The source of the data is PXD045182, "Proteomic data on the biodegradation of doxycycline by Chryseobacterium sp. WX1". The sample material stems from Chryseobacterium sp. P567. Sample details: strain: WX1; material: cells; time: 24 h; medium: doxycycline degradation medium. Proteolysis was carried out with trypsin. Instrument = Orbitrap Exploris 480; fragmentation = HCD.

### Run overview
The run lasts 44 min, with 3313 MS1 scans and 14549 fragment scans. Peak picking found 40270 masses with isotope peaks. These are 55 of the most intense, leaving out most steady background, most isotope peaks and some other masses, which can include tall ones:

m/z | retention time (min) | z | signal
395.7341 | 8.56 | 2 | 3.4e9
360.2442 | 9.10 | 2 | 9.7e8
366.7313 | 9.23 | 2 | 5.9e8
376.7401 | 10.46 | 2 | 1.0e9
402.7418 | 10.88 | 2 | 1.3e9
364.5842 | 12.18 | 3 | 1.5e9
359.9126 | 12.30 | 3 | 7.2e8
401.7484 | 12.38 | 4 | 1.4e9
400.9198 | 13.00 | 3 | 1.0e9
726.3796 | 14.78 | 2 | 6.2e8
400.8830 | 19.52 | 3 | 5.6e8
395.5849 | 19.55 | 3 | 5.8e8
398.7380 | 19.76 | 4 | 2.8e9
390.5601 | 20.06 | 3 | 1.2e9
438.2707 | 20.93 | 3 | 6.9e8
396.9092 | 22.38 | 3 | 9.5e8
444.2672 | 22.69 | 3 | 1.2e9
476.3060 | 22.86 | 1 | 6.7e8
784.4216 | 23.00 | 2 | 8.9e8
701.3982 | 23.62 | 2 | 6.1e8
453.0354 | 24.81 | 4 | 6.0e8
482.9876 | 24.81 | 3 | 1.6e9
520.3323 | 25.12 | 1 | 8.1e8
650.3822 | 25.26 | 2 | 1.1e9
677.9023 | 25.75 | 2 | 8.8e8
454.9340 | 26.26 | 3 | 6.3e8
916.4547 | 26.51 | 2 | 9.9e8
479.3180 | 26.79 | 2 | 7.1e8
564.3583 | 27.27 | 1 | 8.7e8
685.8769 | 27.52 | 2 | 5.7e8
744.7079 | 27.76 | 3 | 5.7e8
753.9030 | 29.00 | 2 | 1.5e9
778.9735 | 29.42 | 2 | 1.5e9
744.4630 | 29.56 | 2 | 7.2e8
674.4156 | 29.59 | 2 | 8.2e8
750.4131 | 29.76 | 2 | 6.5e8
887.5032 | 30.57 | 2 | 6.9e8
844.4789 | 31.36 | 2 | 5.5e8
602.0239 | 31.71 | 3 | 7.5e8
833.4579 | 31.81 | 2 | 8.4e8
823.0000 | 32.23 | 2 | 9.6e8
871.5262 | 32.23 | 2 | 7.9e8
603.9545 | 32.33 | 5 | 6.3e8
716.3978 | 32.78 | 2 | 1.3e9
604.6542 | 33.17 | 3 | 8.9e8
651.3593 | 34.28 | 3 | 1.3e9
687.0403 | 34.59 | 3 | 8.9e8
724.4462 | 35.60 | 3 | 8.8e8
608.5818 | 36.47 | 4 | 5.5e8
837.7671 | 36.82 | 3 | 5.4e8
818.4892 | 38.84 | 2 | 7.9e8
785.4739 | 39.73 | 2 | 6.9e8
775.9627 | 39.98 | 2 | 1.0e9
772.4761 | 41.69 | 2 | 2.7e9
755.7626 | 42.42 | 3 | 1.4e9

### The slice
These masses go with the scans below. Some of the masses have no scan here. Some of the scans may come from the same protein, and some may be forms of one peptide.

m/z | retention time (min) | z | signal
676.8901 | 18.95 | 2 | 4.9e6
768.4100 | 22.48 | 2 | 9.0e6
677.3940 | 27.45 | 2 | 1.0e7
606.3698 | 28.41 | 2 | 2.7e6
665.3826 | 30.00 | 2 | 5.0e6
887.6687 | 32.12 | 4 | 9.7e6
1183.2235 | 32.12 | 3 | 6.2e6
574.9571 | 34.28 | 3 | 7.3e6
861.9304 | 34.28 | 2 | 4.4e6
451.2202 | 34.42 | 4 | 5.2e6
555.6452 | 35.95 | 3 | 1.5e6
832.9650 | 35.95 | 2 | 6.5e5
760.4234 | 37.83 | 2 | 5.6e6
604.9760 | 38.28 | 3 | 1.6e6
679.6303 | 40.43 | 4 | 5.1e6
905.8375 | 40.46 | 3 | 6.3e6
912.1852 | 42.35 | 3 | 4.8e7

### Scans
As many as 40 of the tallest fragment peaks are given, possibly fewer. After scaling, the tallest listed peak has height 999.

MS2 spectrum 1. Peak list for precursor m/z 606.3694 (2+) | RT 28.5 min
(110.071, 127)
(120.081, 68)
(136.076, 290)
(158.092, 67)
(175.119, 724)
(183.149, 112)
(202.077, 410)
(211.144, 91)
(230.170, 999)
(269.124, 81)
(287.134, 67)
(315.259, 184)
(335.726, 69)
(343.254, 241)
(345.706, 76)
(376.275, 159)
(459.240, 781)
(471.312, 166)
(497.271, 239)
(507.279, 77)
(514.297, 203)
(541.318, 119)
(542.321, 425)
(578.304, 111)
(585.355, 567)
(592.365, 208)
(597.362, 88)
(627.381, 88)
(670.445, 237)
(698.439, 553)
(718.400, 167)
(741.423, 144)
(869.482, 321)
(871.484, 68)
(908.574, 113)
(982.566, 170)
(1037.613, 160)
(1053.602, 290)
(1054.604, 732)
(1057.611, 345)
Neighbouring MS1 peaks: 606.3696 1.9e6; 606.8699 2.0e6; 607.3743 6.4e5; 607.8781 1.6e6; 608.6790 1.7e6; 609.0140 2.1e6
Candidate peptides:
1. (tmt)-IQNIPLER	probable
From: 3'-5' exonuclease (EG352_15405, A0AAD1DWM7, Chryseobacterium indologenes)
Identified fragments: 230.170 whole tag; 175.119 y1; 585.355 b3; 698.439 b4; 869.482 y7; 343.254 b1; 497.271 y4-NH3; 670.445 a4; 514.297 y4; 315.259 a1; 471.312 b2; 1037.613 b7; 741.423 y6; 908.574 b6; 627.381 y5; 597.362 precursor-H2O++; 287.134 y2-NH3; 158.092 y1-NH3

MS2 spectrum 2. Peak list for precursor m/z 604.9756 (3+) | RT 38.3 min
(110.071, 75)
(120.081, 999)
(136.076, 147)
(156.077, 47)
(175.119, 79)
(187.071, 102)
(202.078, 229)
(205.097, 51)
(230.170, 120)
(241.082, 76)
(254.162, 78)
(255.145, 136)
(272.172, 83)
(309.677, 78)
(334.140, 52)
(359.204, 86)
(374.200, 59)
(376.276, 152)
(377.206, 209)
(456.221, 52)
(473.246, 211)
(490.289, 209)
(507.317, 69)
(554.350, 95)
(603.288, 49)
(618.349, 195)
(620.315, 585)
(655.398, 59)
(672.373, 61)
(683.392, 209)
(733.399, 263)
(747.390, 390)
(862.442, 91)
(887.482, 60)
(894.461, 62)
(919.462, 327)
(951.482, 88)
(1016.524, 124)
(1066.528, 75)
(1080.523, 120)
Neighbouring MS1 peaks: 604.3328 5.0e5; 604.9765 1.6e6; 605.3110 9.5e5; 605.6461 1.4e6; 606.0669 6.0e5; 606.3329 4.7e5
Candidate peptides:
1. (tmt)-M(ox)LQEFGEIFNSPR	confident
From: 3'-5' exonuclease (EG352_15405, A0AAD1DWM7, Chryseobacterium indologenes)
Identified fragments: 120.081 imm. F; 620.315 y5; 747.390 b4; 919.462 y8; 733.399 y6; 473.246 y4; 377.206 b1; 683.392 b4-CH4SO; 490.289 b2; 618.349 b3; 255.145 y2-NH3; 1016.524 b7-CH4SO; 1080.523 b7; 230.170 whole tag; 187.071 int. GE; 554.350 b3-CH4SO; 862.442 y7; 951.482 b6; 359.204 y3; 272.172 y2; 175.119 y1; 254.162 y2-H2O; 1066.528 y9; 894.461 b5; 887.482 b6-CH4SO; 456.221 y4-NH3; 334.140 int. EFG; 205.097 int. FG; 603.288 y5-NH3

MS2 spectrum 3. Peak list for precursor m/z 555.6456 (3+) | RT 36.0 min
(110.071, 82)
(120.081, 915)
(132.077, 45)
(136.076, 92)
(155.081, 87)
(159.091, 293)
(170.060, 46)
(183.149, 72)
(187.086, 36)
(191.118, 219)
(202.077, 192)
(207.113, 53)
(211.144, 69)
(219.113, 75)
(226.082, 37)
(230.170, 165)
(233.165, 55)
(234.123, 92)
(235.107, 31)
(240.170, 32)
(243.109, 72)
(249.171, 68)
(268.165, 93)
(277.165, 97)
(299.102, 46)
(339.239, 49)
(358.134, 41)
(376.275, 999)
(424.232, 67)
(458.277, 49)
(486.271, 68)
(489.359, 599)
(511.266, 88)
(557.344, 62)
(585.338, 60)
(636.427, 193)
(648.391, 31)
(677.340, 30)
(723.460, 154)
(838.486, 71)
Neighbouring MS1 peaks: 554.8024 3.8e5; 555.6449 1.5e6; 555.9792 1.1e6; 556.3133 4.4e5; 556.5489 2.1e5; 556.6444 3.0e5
Candidate peptides:
1. AFGPLVNQDSFIK(tmt)	confident
From: M13 family peptidase (EU348_16575, A0A411DQS2, Chryseobacterium indologenes)
Identified fragments: 376.275 y1; 120.081 imm. F; 489.359 y2; 191.118 a2; 636.427 y3; 230.170 whole tag; 723.460 y4; 268.165 int. GPL; 155.081 int. GP; 219.113 b2; 243.109 int. NQ; 183.149 int. PL-CO; 838.486 y5; 211.144 int. PL; 486.271 b5; 557.344 a6; 585.338 b6; 207.113 int. SF-CO; 458.277 a5; 358.134 int. NQD; 235.107 int. SF

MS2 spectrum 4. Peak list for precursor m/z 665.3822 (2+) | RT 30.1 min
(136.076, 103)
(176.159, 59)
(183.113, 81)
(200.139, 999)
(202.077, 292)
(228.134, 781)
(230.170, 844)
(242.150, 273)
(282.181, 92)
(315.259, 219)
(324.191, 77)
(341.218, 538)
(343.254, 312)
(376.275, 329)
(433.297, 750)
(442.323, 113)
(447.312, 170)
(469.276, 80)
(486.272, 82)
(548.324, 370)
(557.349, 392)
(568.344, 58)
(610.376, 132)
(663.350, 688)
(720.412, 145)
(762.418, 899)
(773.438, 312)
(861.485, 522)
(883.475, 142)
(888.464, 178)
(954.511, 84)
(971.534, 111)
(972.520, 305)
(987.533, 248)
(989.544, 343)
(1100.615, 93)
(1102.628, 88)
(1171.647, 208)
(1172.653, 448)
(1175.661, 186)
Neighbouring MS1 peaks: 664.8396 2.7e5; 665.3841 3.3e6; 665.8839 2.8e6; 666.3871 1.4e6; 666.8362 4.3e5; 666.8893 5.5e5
Candidate peptides:
1. NLIQVVDDGK(tmt)	confident
From: DNA mismatch repair protein MutL (mutL, A0A411DSD6, Chryseobacterium indologenes)
Identified fragments: 200.139 a2; 762.418 y5; 230.170 whole tag; 228.134 b2; 433.297 y2; 663.350 y4; 341.218 b3; 861.485 y6; 548.324 y3; 989.544 y7; 376.275 y1; 972.520 y7-NH3; 242.150 int. IQ; 971.534 y7-H2O; 1102.628 y8; 486.272 y7-H2O++; 469.276 b4; 324.191 b3-NH3; 568.344 b5

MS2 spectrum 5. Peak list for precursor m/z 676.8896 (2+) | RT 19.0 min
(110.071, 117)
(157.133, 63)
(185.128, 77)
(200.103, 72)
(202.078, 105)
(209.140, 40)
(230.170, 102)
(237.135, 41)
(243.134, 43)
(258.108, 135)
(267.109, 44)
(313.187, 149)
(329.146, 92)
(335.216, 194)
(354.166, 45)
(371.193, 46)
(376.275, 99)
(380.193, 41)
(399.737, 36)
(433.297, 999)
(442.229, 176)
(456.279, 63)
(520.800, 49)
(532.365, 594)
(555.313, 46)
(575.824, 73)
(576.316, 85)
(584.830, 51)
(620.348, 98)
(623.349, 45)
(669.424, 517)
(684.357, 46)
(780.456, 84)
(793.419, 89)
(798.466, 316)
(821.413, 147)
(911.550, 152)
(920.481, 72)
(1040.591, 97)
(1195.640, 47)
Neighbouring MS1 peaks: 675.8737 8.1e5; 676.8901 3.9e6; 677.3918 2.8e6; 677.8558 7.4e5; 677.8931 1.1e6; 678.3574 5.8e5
Candidate peptides:
1. LAQELEHVGK(tmt)	confident
From: Translation initiation factor IF-3 (infC, A0A1Z3W0L9, Chryseobacterium indologenes)
Identified fragments: 433.297 y2; 532.365 y3; 669.424 y4; 798.466 y5; 442.229 b4; 911.550 y6; 313.187 b3; 821.413 b7; 258.108 int. QE; 110.071 imm. H; 230.170 whole tag; 376.275 y1; 620.348 y9++; 1040.591 y7; 329.146 int. AQE; 793.419 a7; 576.316 y8-NH3++; 780.456 y5-H2O; 185.128 b2; 575.824 y8-H2O++; 920.481 b8; 200.103 int. AQ; 456.279 y6++; 157.133 a2; 584.830 y8++; 520.800 y7++; 371.193 int. QEL; 555.313 b5; 684.357 b6; 267.109 int. EH; 243.134 int. EL; 380.193 int. LEH; 237.135 int. HV; 209.140 int. HV-CO; 399.737 y5++

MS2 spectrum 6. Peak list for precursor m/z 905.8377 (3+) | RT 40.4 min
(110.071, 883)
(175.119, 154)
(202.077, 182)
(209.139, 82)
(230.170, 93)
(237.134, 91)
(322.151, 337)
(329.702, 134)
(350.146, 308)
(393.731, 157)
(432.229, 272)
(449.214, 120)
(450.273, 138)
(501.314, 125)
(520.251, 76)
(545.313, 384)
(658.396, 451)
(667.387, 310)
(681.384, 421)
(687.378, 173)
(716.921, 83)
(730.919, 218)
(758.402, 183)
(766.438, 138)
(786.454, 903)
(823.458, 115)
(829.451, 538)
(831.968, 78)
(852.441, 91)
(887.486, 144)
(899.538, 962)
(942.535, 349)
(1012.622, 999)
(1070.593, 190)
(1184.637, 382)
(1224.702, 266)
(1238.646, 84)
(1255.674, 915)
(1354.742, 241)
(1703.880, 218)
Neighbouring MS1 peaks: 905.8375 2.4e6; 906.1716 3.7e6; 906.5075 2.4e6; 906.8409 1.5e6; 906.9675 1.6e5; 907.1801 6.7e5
Candidate peptides:
1. (tmt)-SDIIQLLPDHVANQIAAGEVVQR	confident
From: DNA mismatch repair protein MutL (mutL, A0A411DSD6, Chryseobacterium indologenes)
Identified fragments: 1012.622 b7; 899.538 b6; 1255.674 y12; 786.454 b5; 110.071 imm. H; 829.451 y8; 658.396 b4; 681.384 b10++; 545.313 b3; 1184.637 y11; 942.535 y9; 350.146 int. PDH; 432.229 b2; 1224.702 b9; 1354.742 y13; 1703.880 y16; 730.919 b11++; 1070.593 y10; 687.378 y6; 175.119 y1; 887.486 b14++; 766.438 b12++; 501.314 y4; 449.214 int. PDHV; 823.458 b13++; 230.170 whole tag; 852.441 y16++; 237.134 int. HV; 1238.646 y12-NH3; 209.139 int. HV-CO; 520.251 int. PDHVA

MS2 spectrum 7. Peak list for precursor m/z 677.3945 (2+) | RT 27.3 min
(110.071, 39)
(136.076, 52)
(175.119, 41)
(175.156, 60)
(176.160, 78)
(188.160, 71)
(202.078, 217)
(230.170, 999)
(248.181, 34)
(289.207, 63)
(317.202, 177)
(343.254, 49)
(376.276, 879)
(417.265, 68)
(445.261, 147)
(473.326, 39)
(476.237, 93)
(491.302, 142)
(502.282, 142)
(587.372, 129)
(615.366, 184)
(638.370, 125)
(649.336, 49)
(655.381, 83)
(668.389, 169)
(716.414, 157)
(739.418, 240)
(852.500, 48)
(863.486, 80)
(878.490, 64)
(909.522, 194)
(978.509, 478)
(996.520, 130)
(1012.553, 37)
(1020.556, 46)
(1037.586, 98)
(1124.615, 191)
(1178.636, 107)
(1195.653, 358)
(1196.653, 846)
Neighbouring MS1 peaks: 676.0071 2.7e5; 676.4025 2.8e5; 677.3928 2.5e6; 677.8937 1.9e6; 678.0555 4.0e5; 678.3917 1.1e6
Candidate peptides:
1. (tmt)-SQGLTFDK(tmt)	confident
From: AAA family ATPase (EU348_05970, A0A411DK85, Chryseobacterium indologenes)
Identified fragments: 230.170 whole tag; 376.276 y1; 978.509 b7; 739.418 y4; 909.522 y6; 615.366 b4; 317.202 b1; 668.389 precursor-H2O++; 716.414 b5; 445.261 b2; 502.282 b3; 491.302 y2; 587.372 a4; 638.370 y3; 1037.586 y7; 863.486 b6; 417.265 a2; 289.207 a1; 852.500 y5; 1020.556 y7-NH3

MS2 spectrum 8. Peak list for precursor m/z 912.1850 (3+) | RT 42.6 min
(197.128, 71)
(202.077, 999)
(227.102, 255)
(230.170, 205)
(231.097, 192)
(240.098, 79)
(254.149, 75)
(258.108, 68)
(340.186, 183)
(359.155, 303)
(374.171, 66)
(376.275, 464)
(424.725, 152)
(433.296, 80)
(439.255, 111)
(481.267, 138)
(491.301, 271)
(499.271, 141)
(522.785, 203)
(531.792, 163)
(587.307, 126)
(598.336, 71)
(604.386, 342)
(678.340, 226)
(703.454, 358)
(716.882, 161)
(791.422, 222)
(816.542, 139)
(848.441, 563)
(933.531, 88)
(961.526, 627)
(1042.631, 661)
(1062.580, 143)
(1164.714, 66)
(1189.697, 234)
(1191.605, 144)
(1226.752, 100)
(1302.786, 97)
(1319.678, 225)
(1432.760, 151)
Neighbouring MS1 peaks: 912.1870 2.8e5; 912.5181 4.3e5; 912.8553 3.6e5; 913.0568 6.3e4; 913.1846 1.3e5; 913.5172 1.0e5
Candidate peptides:
1. (tmt)-GNYNLGITEQIIFPEIVIDK(tmt)	confident
From: Large ribosomal subunit protein uL5 (rplE, A0A411DNG2, Chryseobacterium indologenes)
Identified fragments: 1042.631 y7; 961.526 b7; 848.441 b6; 376.275 y1; 703.454 y4; 604.386 y3; 359.155 int. TEQ; 491.301 y2; 227.102 int. PE; 1189.697 y8; 678.340 b4; 1319.678 b10; 791.422 b5; 230.170 whole tag; 231.097 int. TE; 340.186 int. PEI; 1432.760 b11; 1062.580 b8; 816.542 y5; 439.255 int. PEIV; 1302.786 y9; 933.531 a7; 240.098 int. EQ-H2O; 258.108 int. EQ; 374.171 int. FPE

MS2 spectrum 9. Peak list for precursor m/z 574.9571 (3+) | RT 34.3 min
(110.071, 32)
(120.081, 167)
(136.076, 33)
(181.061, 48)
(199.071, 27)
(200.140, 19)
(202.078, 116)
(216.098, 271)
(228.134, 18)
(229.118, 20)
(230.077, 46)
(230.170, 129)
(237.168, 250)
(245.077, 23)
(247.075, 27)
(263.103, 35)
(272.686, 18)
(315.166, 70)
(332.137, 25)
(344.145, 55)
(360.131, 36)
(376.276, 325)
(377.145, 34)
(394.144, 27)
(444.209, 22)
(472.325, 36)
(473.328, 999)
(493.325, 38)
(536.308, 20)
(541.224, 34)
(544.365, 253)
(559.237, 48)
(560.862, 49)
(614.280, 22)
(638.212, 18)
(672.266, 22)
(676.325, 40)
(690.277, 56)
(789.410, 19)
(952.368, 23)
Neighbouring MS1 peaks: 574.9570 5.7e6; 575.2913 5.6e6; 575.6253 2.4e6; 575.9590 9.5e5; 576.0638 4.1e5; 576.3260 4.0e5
Candidate peptides:
1. SQVEDMFDNIAPK(tmt)	confident
From: Demethylmenaquinone methyltransferase (menG, A0A0N0IXK3, Chryseobacterium indologenes)
Identified fragments: 473.328 y2; 376.276 y1; 216.098 b2; 544.365 y3; 237.168 y2++; 120.081 imm. F; 230.170 whole tag; 315.166 b3; 690.277 b6; 344.145 int. VED; 559.237 b5; 230.077 int. DN; 263.103 int. FD; 541.224 b5-H2O; 377.145 int. FDN; 199.071 b2-NH3; 247.075 int. DM; 394.144 int. DMF; 245.077 int. ED; 952.368 b8; 444.209 b4; 672.266 b6-H2O; 229.118 int. VE; 200.140 int. QV-CO; 272.686 y3++; 228.134 int. QV

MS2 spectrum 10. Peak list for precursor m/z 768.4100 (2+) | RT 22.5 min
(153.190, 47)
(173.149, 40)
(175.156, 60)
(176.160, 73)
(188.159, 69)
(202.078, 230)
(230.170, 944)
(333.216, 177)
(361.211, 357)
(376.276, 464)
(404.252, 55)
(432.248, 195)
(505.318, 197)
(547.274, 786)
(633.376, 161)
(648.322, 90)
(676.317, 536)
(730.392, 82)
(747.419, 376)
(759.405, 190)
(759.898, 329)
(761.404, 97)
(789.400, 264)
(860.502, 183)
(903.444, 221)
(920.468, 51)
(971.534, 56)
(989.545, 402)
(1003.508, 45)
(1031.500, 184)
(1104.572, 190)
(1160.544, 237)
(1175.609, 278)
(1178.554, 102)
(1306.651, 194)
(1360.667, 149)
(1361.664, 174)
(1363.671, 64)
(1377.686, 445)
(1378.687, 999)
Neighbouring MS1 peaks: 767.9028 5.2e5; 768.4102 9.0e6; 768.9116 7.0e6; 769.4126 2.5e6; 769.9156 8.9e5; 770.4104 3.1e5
Candidate peptides:
1. (tmt)-MADEINQEK(tmt)	confident
From: AAA family ATPase (EU348_05970, A0A411DK85, Chryseobacterium indologenes)
Identified fragments: 230.170 whole tag; 547.274 b3; 676.317 b4; 376.276 y1; 989.545 y6; 747.419 y4; 361.211 b1; 759.898 precursor-NH3++; 1175.609 y8; 789.400 b5; 1160.544 b8; 903.444 b6; 505.318 y2; 432.248 b2; 759.405 precursor-H2O++; 1104.572 y7; 1031.500 b7; 860.502 y5; 333.216 a1; 633.376 y3; 761.404 a5; 648.322 a4; 730.392 y4-NH3; 971.534 y6-H2O; 404.252 a2; 1003.508 a7

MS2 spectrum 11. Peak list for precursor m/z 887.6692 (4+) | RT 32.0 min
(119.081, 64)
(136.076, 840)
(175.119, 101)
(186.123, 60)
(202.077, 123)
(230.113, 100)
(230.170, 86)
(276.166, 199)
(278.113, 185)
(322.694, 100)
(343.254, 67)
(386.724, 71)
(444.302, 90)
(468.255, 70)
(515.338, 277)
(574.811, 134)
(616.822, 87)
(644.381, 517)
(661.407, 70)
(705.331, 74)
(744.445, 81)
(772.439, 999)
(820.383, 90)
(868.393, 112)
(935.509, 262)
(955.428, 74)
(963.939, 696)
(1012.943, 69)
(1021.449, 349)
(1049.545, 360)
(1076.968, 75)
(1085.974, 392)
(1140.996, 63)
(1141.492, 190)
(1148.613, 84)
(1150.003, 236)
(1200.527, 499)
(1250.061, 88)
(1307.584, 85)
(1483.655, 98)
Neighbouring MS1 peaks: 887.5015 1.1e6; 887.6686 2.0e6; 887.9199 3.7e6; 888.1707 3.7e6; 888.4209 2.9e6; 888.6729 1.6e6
Candidate peptides:
1. (tmt)-LTAEQYNVTQEN(deam)GTERPFQNEYWNETR	confident
From: Multifunctional fusion protein (msrB, A0A411DLF3, Chryseobacterium indologenes)
Identified fragments: 772.439 b5; 136.076 imm. Y; 963.939 y15++; 644.381 b4; 1200.527 y19++; 1085.974 y17++; 1049.545 b7; 1021.449 y16++; 515.338 b3; 935.509 b6; 1150.003 y18++; 276.166 y2; 1141.492 y18-NH3++; 278.113 int. YN; 868.393 y6; 175.119 y1; 230.113 int. TQ; 1483.655 y11; 820.383 y12++; 444.302 b2; 1250.061 y20++; 230.170 whole tag; 1148.613 b8; 744.445 a5; 1076.968 y17-H2O++; 705.331 y5; 955.428 y15-NH3++; 1012.943 y16-NH3++; 343.254 b1; 1140.996 y18-H2O++

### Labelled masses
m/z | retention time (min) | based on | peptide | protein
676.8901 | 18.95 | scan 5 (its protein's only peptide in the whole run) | LAQELEHVGK(tmt) | infC (rests on one peptide)
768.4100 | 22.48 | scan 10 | (tmt)-MADEINQEK(tmt) | AAA family ATPase (A0A411DK85)
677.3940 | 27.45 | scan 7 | (tmt)-SQGLTFDK(tmt) | AAA family ATPase (A0A411DK85)
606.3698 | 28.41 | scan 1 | (tmt)-IQNIPLER | 3'-5' exonuclease (A0AAD1DWM7)
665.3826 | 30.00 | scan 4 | NLIQVVDDGK(tmt) | mutL
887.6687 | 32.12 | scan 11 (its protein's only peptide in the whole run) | (tmt)-LTAEQYNVTQEN(deam)GTERPFQNEYWNETR | msrB (rests on one peptide)
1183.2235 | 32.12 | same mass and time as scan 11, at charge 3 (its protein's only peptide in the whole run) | (tmt)-LTAEQYNVTQEN(deam)GTERPFQNEYWNETR | msrB (rests on one peptide)
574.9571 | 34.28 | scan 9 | SQVEDMFDNIAPK(tmt) | menG
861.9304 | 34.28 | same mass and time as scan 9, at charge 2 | SQVEDMFDNIAPK(tmt) | menG
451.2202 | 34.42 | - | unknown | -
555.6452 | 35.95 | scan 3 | AFGPLVNQDSFIK(tmt) | M13 family peptidase (A0A411DQS2)
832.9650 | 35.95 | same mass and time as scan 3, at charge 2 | AFGPLVNQDSFIK(tmt) | M13 family peptidase (A0A411DQS2)
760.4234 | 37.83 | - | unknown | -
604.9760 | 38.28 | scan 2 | (tmt)-M(ox)LQEFGEIFNSPR | 3'-5' exonuclease (A0AAD1DWM7)
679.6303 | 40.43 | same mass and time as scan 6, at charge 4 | (tmt)-SDIIQLLPDHVANQIAAGEVVQR | mutL
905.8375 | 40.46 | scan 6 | (tmt)-SDIIQLLPDHVANQIAAGEVVQR | mutL
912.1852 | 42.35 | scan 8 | (tmt)-GNYNLGITEQIIFPEIVIDK(tmt) | rplE

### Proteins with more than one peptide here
- Scans 1 and 2: 2 peptides of 3'-5' exonuclease (EG352_15405, A0AAD1DWM7, Chryseobacterium indologenes). These scans cover residues 2-9 and 92-104 of its 233 residues.
- Scans 4 and 6: 2 peptides of DNA mismatch repair protein MutL (mutL, A0A411DSD6, Chryseobacterium indologenes). These scans cover residues 2-24 and 54-63 of its 598 residues.
- Scans 7 and 10: 2 peptides of AAA family ATPase (EU348_05970, A0A411DK85, Chryseobacterium indologenes). These scans cover residues 242-250 and 372-379 of its 708 residues.